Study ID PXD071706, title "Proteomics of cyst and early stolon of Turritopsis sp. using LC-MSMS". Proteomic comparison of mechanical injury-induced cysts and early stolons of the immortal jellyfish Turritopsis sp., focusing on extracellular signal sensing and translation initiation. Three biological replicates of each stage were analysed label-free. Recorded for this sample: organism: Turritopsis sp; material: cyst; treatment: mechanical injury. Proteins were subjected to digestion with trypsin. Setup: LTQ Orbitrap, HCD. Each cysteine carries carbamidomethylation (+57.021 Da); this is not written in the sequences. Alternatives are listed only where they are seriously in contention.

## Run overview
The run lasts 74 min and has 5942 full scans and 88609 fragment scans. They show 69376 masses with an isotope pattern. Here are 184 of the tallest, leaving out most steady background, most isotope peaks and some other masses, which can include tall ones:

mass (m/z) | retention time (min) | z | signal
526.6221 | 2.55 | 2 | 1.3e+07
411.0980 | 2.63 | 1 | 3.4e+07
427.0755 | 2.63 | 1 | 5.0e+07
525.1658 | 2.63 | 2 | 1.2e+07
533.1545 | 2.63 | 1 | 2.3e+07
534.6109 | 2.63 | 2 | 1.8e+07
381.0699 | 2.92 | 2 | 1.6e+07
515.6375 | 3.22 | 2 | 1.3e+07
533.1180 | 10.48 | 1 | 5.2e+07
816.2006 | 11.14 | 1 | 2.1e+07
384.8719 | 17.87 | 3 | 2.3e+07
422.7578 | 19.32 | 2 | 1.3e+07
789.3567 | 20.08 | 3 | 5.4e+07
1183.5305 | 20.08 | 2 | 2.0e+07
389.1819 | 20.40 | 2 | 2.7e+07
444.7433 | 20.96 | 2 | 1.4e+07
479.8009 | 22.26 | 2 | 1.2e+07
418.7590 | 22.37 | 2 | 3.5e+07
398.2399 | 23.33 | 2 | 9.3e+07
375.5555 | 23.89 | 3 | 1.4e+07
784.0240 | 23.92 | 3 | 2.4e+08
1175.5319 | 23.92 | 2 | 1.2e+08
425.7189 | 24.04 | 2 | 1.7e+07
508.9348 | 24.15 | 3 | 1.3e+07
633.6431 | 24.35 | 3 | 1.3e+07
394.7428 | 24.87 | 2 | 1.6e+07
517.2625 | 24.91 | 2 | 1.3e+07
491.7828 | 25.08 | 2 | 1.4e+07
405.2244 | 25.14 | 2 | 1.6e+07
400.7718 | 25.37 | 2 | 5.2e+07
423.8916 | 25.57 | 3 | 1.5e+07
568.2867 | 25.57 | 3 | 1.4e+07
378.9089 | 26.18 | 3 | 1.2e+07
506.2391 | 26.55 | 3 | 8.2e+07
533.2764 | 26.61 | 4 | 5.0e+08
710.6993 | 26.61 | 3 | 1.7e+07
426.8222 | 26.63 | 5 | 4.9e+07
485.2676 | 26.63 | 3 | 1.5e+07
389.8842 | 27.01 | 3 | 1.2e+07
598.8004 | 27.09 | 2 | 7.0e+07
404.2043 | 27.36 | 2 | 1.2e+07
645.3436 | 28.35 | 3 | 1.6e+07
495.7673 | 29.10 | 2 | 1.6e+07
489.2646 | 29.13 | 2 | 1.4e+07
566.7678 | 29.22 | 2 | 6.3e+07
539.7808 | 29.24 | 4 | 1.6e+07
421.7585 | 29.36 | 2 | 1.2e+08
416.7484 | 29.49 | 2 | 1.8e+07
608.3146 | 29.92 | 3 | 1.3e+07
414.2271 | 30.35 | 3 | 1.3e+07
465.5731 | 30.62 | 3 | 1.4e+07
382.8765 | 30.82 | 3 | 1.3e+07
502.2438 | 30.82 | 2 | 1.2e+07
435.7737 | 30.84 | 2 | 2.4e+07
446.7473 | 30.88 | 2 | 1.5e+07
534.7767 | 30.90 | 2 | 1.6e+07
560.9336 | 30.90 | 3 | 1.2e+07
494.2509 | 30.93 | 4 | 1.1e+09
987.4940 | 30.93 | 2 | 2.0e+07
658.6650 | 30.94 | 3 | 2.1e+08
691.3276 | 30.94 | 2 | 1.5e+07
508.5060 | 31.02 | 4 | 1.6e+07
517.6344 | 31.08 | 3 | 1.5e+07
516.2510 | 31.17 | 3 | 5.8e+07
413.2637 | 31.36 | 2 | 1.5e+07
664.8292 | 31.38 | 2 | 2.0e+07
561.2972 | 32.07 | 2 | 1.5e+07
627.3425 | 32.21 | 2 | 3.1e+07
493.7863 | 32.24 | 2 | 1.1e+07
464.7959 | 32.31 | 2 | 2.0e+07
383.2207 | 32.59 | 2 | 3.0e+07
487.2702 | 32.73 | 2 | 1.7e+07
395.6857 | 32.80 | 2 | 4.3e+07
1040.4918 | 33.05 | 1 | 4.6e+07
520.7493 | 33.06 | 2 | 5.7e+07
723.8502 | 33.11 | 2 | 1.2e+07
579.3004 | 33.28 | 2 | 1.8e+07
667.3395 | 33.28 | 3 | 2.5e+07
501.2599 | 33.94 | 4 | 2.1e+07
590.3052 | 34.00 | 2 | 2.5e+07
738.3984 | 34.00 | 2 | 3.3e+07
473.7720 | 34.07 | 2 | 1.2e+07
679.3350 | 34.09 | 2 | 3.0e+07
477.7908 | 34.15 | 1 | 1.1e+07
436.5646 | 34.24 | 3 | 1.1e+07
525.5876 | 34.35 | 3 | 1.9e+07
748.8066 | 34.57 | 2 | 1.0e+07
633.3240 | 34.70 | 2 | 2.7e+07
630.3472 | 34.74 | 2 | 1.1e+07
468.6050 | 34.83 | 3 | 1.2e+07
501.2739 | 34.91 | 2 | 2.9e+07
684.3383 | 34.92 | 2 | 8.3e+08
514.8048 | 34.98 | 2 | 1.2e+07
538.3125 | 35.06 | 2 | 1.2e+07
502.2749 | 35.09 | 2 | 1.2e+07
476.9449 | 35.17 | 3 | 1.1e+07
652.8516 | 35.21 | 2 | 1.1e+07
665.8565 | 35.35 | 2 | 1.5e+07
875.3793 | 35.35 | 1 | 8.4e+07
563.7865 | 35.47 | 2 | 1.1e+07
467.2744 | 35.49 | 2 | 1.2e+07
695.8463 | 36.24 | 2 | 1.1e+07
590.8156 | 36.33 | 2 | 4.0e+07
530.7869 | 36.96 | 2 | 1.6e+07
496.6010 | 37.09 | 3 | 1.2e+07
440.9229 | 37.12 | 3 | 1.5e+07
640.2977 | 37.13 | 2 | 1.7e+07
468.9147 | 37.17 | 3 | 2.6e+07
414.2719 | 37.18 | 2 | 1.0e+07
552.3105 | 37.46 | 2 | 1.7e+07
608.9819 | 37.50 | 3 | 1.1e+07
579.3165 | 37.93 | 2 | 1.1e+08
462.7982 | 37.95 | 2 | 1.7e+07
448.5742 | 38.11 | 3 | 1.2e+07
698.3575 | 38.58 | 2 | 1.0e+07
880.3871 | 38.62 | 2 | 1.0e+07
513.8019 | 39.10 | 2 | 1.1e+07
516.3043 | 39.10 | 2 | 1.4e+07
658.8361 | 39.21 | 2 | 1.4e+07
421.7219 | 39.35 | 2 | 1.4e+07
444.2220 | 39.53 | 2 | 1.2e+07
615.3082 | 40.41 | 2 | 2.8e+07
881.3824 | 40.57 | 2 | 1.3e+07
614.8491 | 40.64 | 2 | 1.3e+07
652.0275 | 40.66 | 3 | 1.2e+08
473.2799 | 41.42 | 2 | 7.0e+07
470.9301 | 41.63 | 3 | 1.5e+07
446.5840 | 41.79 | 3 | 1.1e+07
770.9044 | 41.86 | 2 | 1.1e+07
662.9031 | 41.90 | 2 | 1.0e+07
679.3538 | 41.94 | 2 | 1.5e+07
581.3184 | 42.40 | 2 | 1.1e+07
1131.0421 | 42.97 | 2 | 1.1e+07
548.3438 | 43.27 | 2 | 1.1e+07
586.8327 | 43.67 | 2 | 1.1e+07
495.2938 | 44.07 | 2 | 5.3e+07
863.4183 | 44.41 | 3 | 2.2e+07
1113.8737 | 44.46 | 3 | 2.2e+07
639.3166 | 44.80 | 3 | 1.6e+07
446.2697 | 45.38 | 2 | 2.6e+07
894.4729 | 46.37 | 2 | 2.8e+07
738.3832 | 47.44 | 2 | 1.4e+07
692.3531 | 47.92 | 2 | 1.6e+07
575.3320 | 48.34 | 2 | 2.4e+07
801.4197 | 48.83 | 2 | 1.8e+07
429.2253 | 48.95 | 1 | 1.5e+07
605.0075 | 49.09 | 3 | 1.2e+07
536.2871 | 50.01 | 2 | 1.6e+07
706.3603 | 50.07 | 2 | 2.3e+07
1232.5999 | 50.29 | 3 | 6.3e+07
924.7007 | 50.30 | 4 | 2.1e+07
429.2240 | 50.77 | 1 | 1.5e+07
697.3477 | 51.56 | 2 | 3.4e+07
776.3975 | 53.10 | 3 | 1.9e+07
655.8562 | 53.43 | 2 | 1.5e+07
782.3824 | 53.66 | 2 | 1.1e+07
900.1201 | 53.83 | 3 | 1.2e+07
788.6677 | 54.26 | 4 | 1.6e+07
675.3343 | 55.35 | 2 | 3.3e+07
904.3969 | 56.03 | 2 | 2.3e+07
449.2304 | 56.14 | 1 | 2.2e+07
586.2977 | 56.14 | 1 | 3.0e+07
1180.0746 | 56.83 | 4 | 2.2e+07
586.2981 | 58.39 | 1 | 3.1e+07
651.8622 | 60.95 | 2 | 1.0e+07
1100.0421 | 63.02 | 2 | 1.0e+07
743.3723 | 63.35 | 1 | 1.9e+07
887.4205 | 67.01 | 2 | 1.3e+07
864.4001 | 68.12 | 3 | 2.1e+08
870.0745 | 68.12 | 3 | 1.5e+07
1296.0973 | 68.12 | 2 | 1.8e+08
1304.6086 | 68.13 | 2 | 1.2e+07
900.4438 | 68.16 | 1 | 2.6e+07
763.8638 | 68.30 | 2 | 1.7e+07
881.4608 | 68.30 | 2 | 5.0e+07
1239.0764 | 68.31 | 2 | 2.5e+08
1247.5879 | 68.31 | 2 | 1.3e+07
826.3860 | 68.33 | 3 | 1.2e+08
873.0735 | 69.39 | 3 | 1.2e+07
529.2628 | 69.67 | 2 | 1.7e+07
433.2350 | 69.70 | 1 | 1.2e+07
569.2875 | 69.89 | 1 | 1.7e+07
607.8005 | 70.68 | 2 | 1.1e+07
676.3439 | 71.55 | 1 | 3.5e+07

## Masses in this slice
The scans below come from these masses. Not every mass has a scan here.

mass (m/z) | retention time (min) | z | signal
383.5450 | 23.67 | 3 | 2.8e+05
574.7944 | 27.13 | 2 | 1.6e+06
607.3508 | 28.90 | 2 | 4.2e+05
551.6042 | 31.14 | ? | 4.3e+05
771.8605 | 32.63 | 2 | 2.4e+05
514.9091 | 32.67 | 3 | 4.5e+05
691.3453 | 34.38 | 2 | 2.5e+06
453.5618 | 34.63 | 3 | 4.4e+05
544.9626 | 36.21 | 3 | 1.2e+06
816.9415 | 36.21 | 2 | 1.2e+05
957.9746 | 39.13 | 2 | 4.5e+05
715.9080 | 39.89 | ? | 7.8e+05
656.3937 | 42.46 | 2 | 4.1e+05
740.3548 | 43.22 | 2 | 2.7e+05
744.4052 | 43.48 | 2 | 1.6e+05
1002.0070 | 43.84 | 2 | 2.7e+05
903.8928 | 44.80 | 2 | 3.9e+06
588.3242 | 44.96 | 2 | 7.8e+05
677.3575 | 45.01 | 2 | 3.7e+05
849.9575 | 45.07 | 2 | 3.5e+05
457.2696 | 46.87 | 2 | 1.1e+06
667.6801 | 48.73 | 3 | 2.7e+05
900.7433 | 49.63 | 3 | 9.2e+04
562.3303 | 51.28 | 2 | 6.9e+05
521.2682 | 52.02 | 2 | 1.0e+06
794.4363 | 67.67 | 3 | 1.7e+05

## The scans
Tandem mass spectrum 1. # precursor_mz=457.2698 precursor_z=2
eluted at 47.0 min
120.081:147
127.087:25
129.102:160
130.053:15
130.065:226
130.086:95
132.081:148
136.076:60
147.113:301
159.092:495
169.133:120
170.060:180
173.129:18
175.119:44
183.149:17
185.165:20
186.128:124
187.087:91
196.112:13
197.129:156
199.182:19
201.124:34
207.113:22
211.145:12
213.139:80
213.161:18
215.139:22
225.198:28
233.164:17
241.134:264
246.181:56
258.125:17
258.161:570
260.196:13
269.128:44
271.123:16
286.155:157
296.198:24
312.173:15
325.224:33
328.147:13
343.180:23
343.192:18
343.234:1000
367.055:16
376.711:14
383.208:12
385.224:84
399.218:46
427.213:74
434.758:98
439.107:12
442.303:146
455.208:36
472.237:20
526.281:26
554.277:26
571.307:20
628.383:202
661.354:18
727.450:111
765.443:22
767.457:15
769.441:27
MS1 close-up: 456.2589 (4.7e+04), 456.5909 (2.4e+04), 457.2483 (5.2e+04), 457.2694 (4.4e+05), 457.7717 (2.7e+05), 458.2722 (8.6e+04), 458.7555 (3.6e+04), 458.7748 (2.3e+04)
Best hit: WVWVPVK (99%)
Annotated peaks:
y1 +K	147.11
y2 +V	246.18
y3 +P	343.23
y4 +V	442.30
y5 +W	628.38
y6 +V	727.45
b2 +WV	286.16
b3 +W	472.24
b4 +V	571.31
y1-H2O	129.10
y1-NH3	130.09
y3-H2O	325.22
y4-NH3^2+	213.14
a2	258.16
int VP-CO	169.13
int VP	197.13
int VPV	296.20
int WVP	383.21
int VWV	385.22
W immonium	159.09

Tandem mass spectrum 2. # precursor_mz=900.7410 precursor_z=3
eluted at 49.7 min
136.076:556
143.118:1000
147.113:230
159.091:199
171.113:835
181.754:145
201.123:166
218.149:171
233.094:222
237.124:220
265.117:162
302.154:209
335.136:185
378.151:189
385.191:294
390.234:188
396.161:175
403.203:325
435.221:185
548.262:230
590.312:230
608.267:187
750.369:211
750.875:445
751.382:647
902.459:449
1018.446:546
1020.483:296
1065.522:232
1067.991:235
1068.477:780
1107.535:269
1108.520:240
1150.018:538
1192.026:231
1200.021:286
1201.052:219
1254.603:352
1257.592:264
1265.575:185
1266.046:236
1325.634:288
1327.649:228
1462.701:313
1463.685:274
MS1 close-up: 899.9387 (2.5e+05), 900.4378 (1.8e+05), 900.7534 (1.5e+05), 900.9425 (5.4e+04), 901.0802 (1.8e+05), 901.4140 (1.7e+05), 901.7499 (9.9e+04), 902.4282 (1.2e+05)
Best hit: AVMTYVSCYYHAFSSSQQAETAAK (99%)
Annotated peaks:
y1 +K	147.11
y2 +A	218.15
y4 +TA	390.23
y6 +AE	590.31
y10	1020.48
y11 +S	1107.54
y12 +F	1254.60
y13 +A	1325.63
y14 +H	1462.70
y18^2+	1018.45
y19^2+ +V	1067.99
y21^2+ +TY	1200.02
y22^2+ +M	1265.58
b2 +AV	171.11
b3 +M	302.15
b4 +T	403.20
y2-NH3	201.12
b4-H2O	385.19
b5-H2O	548.26
a2	143.12
int MT	233.09
int TY-CO	237.12
int TY	265.12
int MTY-H2O	378.15
int MTY	396.16
Y immonium	136.08

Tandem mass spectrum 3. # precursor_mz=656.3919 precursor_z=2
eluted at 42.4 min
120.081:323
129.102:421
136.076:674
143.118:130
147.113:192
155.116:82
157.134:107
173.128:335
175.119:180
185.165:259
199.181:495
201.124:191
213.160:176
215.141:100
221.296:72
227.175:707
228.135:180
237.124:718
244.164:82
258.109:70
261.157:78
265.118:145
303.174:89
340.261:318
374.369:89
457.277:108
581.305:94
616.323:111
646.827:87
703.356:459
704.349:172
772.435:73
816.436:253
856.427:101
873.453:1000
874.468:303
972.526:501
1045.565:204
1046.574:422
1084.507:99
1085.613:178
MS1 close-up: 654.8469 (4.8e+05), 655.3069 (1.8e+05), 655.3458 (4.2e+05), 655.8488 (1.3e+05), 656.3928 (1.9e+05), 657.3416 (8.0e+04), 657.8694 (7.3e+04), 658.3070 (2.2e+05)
Best hit: LLLVGISAQQNR (99%)
Annotated peaks:
y1 +R	175.12
y5	616.32
y6 +S	703.36
y7 +I	816.44
y8 +G	873.45
y9 +V	972.53
y10 +L	1085.61
b2 +LL	227.18
b3 +L	340.26
y8-NH3	856.43
a2	199.18
int IS-CO	173.13
int LV-CO	185.17
int IS	201.12
int LV	213.16

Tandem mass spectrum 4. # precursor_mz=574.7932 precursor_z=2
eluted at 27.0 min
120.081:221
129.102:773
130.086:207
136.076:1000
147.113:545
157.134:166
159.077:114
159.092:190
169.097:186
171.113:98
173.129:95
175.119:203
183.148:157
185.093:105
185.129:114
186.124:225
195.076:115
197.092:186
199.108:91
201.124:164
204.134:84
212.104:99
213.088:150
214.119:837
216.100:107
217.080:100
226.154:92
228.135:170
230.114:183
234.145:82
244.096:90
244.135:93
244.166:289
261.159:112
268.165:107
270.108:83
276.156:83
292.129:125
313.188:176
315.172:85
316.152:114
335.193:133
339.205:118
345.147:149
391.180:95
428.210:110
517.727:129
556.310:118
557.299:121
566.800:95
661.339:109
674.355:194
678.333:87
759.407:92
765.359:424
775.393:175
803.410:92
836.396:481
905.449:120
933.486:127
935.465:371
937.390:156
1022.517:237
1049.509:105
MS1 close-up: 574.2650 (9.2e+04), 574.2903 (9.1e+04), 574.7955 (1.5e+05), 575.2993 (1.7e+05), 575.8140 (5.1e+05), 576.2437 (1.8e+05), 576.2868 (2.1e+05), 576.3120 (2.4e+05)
Best hit: no confident match

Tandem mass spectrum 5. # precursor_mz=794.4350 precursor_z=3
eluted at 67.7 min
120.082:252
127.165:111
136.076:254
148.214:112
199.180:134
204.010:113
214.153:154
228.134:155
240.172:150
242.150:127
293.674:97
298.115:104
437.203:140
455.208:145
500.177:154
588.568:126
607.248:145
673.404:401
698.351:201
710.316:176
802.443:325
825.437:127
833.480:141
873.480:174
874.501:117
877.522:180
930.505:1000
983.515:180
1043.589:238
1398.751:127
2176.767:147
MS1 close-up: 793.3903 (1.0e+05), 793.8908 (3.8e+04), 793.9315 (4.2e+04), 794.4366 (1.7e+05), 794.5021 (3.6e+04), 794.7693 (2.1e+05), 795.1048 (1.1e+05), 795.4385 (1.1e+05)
Best hit: QLTEMLPGILNQLGAEGLTNLR (90%)
Annotated peaks:
y6	673.40
y7 +E	802.44
y8 +A	873.48
y9 +G	930.51
y10 +L	1043.59
y13 +LNQ	1398.75
y16^2+ +PGI	833.48
b2 +QL	242.15
b9	983.52
b4-NH3	455.21
b6-H2O	698.35
a2	214.15
int LN	228.13

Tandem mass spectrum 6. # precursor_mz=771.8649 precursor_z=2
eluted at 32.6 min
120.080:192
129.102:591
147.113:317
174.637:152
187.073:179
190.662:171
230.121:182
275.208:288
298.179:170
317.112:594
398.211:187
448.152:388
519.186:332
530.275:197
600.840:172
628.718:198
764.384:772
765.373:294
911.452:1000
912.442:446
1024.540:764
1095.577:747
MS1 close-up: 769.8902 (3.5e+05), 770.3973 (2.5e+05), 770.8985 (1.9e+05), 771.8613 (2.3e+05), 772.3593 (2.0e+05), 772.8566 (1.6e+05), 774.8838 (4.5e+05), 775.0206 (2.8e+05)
Best hit: DSNMALFGSDTEKK (99%)
Annotated peaks:
y1 +K	147.11
y2 +K	275.21
y7	764.38
y8 +F	911.45
y9 +L	1024.54
y10 +A	1095.58
b3 +DSN	317.11
b4 +M	448.15
b5 +A	519.19
y1-H2O	129.10
F immonium	120.08

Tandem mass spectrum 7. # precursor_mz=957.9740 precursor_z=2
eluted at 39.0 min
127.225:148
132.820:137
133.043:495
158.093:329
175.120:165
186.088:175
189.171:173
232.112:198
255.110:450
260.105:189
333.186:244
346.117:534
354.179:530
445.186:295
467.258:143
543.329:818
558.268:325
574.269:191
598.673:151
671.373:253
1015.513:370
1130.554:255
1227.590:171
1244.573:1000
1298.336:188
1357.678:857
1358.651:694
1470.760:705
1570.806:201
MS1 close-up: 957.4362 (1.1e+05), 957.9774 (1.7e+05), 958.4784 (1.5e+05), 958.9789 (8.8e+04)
Best hit: NACVLLNDNTEQPIGTR (99%)
Annotated peaks:
y1 +R	175.12
y3 +GT	333.19
y5 +PI	543.33
y6 +Q	671.37
y9 +NTE	1015.51
y10 +D	1130.55
y12 +LN	1357.68
y13 +L	1470.76
b2 +NA	186.09
b3 +C	346.12
b4 +V	445.19
b5 +L	558.27
b11	1244.57
a2	158.09
C(cam) immonium	133.04

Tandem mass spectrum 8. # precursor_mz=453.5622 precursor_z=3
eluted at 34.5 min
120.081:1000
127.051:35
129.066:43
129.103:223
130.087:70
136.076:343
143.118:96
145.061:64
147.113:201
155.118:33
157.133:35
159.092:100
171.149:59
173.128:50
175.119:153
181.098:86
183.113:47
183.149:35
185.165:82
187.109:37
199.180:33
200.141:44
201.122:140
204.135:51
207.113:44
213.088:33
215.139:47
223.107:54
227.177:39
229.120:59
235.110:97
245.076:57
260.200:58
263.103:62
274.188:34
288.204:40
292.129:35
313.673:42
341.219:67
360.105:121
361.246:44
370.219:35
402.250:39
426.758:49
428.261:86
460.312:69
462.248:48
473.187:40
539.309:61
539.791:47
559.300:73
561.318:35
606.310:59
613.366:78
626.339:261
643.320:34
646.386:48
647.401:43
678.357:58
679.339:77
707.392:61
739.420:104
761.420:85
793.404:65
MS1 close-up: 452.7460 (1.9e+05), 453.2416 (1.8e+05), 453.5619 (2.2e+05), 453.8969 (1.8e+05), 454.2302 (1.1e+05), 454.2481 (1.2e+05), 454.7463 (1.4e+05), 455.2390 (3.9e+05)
Best hit: FDDELISHQVR (99%)
Annotated peaks:
y1 +R	175.12
y2 +V	274.19
y3 +Q	402.25
y4 +H	539.31
y5 +S	626.34
y5^2+	313.67
y6 +I	739.42
y6^2+	370.22
y7^2+ +L	426.76
y10^2+ +DDE	606.31
b2 +FD	263.10
y9-H2O^2+	539.79
a2	235.11
int DDE	360.11
int DDEL	473.19
F immonium	120.08

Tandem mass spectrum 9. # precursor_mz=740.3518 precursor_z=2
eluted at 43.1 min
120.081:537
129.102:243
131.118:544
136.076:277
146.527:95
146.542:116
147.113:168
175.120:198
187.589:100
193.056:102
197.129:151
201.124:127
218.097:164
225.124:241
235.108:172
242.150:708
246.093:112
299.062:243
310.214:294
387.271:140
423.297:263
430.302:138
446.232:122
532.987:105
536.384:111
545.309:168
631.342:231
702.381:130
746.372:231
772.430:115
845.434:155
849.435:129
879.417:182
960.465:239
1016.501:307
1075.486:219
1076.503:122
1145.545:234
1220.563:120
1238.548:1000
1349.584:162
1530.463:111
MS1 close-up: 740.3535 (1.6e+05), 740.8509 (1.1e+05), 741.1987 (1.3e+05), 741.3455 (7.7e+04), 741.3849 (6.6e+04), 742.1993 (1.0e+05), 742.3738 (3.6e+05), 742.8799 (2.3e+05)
Best hit: LQYDDVDEDVLR (99%)
Annotated peaks:
y1 +R	175.12
y3 +VL	387.27
y5 +ED	631.34
y6 +D	746.37
y7 +V	845.43
y8 +D	960.47
y9 +D	1075.49
y10 +Y	1238.55
b2 +LQ	242.15
y10-H2O	1220.56
y11-NH3	1349.58
b2-NH3	225.12
Y immonium	136.08

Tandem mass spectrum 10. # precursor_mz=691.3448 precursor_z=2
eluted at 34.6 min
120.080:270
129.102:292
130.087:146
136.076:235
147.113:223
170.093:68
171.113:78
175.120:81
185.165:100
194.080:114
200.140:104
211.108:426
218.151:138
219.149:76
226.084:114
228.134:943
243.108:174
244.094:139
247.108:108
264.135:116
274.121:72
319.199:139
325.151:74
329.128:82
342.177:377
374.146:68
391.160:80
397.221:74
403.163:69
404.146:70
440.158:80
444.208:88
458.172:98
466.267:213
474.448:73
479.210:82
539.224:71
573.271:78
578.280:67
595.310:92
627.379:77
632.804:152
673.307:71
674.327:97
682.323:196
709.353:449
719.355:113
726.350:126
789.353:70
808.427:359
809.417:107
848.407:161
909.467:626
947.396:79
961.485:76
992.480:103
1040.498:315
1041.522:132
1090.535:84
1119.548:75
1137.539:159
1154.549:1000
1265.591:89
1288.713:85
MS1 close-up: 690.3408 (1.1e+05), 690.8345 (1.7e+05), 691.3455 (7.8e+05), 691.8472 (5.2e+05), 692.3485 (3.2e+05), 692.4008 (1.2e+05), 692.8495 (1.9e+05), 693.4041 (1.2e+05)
Best hit: INNM[+15.9949]IQGYE[+14.0157]AAK (40%) / VQNM[+15.9949]ALYADVGGK (20%) / anything else (40%)
Annotated peaks for the first candidate:
y1 +K	147.11
y2 +A	218.15
y5 +YE[+14.0157]A	595.31
y9	1040.50
y10 +N	1154.55
b2 +IN	228.13
b3 +N	342.18
y1-H2O	129.10
y1-NH3	130.09
y5-NH3	578.28
y10-NH3	1137.54
b2-NH3	211.11
b3-NH3	325.15
a2	200.14
Y immonium	136.08

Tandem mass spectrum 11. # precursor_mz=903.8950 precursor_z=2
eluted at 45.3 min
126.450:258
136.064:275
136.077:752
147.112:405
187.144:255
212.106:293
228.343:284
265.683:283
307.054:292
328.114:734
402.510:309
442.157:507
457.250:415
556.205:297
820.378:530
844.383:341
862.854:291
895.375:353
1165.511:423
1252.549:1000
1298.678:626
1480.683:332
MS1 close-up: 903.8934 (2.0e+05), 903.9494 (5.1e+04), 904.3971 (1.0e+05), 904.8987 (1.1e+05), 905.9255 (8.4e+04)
Best hit: unknown

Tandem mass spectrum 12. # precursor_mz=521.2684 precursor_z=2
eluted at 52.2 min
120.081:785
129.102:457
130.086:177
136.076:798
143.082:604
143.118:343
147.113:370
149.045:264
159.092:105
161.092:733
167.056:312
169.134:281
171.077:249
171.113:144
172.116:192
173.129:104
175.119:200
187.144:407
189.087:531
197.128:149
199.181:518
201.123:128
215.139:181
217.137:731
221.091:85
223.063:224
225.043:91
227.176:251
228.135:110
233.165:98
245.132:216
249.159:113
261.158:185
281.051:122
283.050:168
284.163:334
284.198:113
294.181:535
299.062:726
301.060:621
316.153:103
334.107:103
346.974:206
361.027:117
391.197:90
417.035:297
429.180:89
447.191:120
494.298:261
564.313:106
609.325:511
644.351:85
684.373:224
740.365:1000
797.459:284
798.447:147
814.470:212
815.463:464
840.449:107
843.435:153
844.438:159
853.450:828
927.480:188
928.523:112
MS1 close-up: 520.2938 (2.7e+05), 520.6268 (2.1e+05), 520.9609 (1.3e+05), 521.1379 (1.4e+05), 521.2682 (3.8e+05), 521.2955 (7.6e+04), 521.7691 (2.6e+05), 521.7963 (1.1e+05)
Best hit: STLMDSLFK (99%)
Annotated peaks:
y1 +K	147.11
y2 +F	294.18
y4 +SL	494.30
y5 +D	609.33
y6 +M	740.37
y7 +L	853.45
b2 +ST	189.09
y1-H2O	129.10
y1-NH3	130.09
b2-H2O	171.08
b3-H2O	284.16
a2	161.09
int DSL	316.15
int MDS	334.11
int LMDS	447.19
F immonium	120.08

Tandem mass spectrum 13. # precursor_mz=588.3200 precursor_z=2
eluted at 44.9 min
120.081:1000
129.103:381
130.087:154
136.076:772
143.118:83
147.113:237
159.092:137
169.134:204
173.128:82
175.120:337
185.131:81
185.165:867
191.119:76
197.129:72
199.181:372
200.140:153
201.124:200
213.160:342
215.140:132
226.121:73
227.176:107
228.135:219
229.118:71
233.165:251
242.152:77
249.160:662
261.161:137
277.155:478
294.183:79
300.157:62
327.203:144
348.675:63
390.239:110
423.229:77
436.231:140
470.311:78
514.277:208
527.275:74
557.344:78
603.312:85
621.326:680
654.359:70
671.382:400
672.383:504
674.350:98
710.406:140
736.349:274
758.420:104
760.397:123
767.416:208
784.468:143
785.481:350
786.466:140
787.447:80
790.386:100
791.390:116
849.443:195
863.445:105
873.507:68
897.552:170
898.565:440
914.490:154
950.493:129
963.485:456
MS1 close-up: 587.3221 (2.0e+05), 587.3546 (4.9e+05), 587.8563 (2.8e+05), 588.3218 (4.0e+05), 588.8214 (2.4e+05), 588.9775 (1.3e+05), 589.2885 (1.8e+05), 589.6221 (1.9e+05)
Best hit: VLNIDPTEFK (99%)
Annotated peaks:
y1 +K	147.11
y2 +F	294.18
y3 +E	423.23
y5 +PT	621.33
y6 +D	736.35
y7 +I	849.44
y8 +N	963.49
b2 +VL	213.16
b3 +N	327.20
y1-H2O	129.10
y1-NH3	130.09
y2-NH3	277.16
y5-H2O	603.31
a2	185.17
F immonium	120.08

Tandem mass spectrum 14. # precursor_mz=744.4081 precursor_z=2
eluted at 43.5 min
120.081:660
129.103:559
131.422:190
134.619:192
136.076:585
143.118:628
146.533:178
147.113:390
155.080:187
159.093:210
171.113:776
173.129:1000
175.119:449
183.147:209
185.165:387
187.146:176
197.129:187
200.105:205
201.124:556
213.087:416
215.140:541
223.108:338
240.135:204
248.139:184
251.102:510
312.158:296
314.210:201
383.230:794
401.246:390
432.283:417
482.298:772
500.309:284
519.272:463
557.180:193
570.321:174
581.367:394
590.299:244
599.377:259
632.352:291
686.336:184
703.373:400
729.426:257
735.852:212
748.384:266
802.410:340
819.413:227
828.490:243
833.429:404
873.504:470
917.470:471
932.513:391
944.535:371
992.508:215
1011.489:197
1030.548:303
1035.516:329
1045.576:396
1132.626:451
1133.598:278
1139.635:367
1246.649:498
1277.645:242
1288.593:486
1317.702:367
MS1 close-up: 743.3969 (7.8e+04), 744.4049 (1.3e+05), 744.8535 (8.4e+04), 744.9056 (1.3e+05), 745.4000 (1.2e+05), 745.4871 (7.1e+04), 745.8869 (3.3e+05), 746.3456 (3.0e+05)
Best hit: AVANSTAQLLLACR (99%)
Annotated peaks:
y1 +R	175.12
y4 +LAC	519.27
y5 +L	632.35
y7 +QL	873.50
y8 +A	944.54
y9 +T	1045.58
y10 +S	1132.63
y11 +N	1246.65
y12 +A	1317.70
b2 +AV	171.11
a2	143.12

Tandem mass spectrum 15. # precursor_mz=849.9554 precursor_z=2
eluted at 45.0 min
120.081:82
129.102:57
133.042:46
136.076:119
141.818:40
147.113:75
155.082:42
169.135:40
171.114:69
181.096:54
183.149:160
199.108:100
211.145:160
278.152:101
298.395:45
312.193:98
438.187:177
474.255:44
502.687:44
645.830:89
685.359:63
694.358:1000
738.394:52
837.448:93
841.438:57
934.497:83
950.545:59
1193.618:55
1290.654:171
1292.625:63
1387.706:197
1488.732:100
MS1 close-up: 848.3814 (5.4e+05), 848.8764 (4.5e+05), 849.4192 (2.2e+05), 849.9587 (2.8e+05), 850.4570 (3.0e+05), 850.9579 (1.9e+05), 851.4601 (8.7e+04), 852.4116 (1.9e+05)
Best hit: IPTPPSTAGVQVICMK (99%)
Annotated peaks:
y1 +K	147.11
y2 +M	278.15
y3 +C	438.19
y8	934.50
y11 +STA	1193.62
y12 +P	1290.65
y12^2+	645.83
y13 +P	1387.71
y13^2+	694.36
b2 +IP	211.15
b3 +T	312.19
y1-H2O	129.10
y13-H2O^2+	685.36
a2	183.15
precursor-NH3^2+	841.44
int PT-CO	171.11
int PT-H2O	181.10
int PT	199.11
C(cam) immonium	133.04

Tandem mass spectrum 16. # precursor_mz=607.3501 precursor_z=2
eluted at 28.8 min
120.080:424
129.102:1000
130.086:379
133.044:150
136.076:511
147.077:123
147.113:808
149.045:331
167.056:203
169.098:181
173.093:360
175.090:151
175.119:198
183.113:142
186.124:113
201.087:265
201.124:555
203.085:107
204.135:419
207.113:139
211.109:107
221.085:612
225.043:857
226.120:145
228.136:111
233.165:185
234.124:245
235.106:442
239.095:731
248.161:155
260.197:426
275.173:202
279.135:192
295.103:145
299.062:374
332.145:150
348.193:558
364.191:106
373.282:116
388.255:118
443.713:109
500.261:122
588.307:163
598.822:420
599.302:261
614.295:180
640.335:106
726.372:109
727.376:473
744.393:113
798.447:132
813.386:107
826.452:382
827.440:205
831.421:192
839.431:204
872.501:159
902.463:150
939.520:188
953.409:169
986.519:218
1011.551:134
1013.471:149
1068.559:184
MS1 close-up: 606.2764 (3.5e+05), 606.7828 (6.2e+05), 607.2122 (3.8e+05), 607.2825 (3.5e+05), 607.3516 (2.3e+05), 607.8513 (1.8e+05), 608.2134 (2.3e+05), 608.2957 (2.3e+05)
Best hit: RNDEVIVLAGK (99%)
Annotated peaks:
y1 +K	147.11
y2 +G	204.14
y3 +A	275.17
y4 +L	388.26
b5	614.30
b6 +I	727.38
b6^2+	364.19
b7 +V	826.45
b8 +L	939.52
y1-H2O	129.10
y1-NH3	130.09
y2-H2O	186.12
a7	798.45

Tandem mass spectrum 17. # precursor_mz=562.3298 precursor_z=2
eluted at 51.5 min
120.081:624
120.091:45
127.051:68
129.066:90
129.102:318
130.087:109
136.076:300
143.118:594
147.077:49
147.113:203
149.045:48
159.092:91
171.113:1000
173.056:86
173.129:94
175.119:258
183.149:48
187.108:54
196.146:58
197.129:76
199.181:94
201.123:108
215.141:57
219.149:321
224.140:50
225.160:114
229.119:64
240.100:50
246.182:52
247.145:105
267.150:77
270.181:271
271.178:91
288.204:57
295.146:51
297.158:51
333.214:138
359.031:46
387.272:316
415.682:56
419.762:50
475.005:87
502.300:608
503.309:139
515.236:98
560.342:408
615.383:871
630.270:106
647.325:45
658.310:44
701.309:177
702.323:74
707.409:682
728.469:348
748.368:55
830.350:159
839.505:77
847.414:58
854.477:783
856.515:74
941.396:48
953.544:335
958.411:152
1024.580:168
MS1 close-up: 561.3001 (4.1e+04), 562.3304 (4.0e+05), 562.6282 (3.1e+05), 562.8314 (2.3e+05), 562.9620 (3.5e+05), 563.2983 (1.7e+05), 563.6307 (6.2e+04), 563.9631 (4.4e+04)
Best hit: VAVFFGGLSVK (99%)
Annotated peaks:
y1 +K	147.11
y2 +V	246.18
y3 +S	333.21
y6 +GGL	560.34
y7 +F	707.41
y8 +F	854.48
y9 +V	953.54
y10 +A	1024.58
b2 +VA	171.11
b3 +V	270.18
y1-H2O	129.10
y1-NH3	130.09
a2	143.12
int LS-CO	173.13
int SV	187.11
int LS	201.12
int VF-CO	219.15
int VF	247.15
int FF-CO	267.15
int FF	295.15
F immonium	120.08

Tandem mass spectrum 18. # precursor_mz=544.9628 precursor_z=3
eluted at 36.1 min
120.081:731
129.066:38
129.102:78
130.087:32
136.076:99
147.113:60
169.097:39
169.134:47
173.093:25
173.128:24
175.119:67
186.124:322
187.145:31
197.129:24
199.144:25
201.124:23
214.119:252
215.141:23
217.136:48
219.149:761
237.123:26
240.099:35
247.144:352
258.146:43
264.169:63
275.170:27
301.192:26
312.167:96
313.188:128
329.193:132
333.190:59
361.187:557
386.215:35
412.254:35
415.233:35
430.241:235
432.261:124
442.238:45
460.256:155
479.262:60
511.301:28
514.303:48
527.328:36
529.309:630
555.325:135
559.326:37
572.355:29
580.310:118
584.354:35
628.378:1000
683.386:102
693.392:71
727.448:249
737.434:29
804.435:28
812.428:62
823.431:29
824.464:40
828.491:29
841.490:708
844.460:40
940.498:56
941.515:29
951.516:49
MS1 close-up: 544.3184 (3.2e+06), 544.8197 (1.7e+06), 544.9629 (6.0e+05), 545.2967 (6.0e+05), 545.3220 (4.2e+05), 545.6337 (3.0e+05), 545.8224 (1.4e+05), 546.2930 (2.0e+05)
Best hit: IRDGLQEQLTGFQK (99%)
Annotated peaks:
y1 +K	147.11
y2 +Q	275.17
y4 +GF	479.26
y5 +T	580.31
y6 +L	693.39
b4	442.24
b5 +L	555.33
b6 +Q	683.39
b7 +E	812.43
y1-H2O	129.10
y1-NH3	130.09
y2-NH3	258.15
y7-NH3	804.44
b6-H2O^2+	333.19
a5	527.33
F immonium	120.08

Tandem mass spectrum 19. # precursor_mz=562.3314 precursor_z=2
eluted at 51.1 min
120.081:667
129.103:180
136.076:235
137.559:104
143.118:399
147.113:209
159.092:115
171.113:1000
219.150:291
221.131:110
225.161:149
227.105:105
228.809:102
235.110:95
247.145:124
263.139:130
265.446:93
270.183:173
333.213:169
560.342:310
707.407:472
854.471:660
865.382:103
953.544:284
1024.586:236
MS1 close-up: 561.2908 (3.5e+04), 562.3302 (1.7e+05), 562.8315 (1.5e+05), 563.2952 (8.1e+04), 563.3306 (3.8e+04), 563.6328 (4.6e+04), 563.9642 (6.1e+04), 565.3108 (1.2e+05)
Same precursor as scan 17 and at about the same time. The peaks in common include scan 17's b3, y1, y3, y6, y7, y8, y9 and y10.
Best hit: VAVFFGGLSVK (99%)
Annotated peaks:
y1 +K	147.11
y3 +SV	333.21
y6 +GGL	560.34
y7 +F	707.41
y8 +F	854.47
y9 +V	953.54
y10 +A	1024.59
b2 +VA	171.11
b3 +V	270.18
y1-H2O	129.10
a2	143.12
int VF-CO	219.15
int VF	247.15
F immonium	120.08

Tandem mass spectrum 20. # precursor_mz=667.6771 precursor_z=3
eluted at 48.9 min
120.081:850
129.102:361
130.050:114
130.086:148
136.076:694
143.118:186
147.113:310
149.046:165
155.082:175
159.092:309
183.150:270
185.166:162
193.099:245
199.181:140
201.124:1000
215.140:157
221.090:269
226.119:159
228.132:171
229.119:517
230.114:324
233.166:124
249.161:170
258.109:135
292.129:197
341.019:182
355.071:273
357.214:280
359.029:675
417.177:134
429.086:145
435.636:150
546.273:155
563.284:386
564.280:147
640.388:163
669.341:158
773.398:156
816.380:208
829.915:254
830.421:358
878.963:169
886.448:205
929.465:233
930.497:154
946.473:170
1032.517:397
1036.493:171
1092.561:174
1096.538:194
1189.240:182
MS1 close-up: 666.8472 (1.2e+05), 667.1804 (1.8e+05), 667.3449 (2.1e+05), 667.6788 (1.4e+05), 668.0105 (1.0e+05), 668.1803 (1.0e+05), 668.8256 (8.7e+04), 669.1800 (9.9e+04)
Best hit: no peptide assigned

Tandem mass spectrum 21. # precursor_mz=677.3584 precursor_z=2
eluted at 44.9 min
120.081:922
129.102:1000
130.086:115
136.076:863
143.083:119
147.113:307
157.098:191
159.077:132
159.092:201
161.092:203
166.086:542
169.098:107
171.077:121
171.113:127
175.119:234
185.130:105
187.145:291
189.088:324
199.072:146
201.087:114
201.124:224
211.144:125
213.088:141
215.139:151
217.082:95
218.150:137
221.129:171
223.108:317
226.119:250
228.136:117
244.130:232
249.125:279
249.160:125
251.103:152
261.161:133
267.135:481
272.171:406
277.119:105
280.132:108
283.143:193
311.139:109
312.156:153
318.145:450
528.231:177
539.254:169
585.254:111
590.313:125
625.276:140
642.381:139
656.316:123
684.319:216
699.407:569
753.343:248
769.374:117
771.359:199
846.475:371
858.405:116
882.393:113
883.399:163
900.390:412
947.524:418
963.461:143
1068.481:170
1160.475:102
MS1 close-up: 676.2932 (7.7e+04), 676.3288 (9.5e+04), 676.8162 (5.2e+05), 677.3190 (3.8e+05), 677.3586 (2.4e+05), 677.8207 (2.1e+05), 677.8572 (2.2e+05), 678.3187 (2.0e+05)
Best hit: GVSYTFGPDIVAK (99%)
Annotated peaks:
y1 +K	147.11
y2 +A	218.15
y6	642.38
y7 +G	699.41
y8 +F	846.48
y9 +T	947.52
b2 +GV	157.10
b3 +S	244.13
y1-NH3	130.09
y2-NH3	201.12
y11-H2O^2+	590.31
b3-H2O	226.12
a2	129.10
F immonium	120.08
Y immonium	136.08

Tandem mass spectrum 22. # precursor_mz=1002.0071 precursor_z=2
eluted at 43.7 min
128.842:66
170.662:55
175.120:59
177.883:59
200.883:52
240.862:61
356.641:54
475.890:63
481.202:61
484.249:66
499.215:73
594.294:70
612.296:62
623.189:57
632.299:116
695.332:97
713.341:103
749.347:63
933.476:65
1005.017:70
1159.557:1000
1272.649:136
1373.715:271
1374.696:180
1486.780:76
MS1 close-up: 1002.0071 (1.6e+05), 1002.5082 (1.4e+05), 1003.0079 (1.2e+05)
Best hit: EASGATITIPSETLPGSSER (90%)
Annotated peaks:
y1 +R	175.12
y6	632.30
y11	1159.56
y12 +I	1272.65
y13 +T	1373.72
y14 +I	1486.78
b6-H2O	499.22
b7-H2O	612.30
b8-H2O	713.34

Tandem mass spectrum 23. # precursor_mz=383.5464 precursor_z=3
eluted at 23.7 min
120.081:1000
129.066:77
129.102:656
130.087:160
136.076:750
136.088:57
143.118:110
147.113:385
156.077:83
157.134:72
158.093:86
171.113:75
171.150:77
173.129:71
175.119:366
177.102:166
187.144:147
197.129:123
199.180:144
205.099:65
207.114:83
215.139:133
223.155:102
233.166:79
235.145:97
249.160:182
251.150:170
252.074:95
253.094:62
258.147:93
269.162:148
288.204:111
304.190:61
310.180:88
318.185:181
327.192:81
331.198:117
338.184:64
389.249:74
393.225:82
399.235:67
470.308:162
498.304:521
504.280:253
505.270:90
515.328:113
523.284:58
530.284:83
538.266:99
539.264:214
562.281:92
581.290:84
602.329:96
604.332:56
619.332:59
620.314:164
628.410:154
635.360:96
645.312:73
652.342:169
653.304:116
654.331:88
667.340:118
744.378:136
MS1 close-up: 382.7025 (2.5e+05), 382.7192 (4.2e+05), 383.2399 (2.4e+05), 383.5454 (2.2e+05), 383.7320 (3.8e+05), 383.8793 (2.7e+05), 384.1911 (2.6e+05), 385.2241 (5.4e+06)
Best hit: KYIVDHAFR (99%)
Annotated peaks:
y1 +R	175.12
y3 +AF	393.23
y4 +H	530.28
y5 +D	645.31
y6 +V	744.38
b5^2+	310.18
y1-NH3	158.09
F immonium	120.08
Y immonium	136.08

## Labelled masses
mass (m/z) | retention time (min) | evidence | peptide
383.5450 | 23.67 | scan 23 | KYIVDHAFR
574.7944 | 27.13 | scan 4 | unknown
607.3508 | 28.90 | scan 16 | RNDEVIVLAGK
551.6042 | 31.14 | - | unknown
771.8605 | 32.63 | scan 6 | DSNMALFGSDTEKK
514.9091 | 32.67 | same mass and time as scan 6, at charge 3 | DSNMALFGSDTEKK
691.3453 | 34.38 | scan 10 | INNM[+15.9949]IQGYE[+14.0157]AAK (only a guess)
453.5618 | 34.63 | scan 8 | FDDELISHQVR
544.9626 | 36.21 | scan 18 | IRDGLQEQLTGFQK
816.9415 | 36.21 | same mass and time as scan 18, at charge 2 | IRDGLQEQLTGFQK
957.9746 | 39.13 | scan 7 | NACVLLNDNTEQPIGTR
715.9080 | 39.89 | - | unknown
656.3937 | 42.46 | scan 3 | LLLVGISAQQNR
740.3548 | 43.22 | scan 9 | LQYDDVDEDVLR
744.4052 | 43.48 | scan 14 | AVANSTAQLLLACR
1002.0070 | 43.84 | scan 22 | EASGATITIPSETLPGSSER
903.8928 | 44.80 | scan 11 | unknown
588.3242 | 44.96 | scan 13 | VLNIDPTEFK
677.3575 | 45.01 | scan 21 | GVSYTFGPDIVAK
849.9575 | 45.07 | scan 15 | IPTPPSTAGVQVICMK
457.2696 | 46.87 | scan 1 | WVWVPVK
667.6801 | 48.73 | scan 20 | unknown
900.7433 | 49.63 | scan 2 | AVMTYVSCYYHAFSSSQQAETAAK
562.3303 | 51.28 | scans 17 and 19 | VAVFFGGLSVK
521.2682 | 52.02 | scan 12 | STLMDSLFK
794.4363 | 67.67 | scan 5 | QLTEMLPGILNQLGAEGLTNLR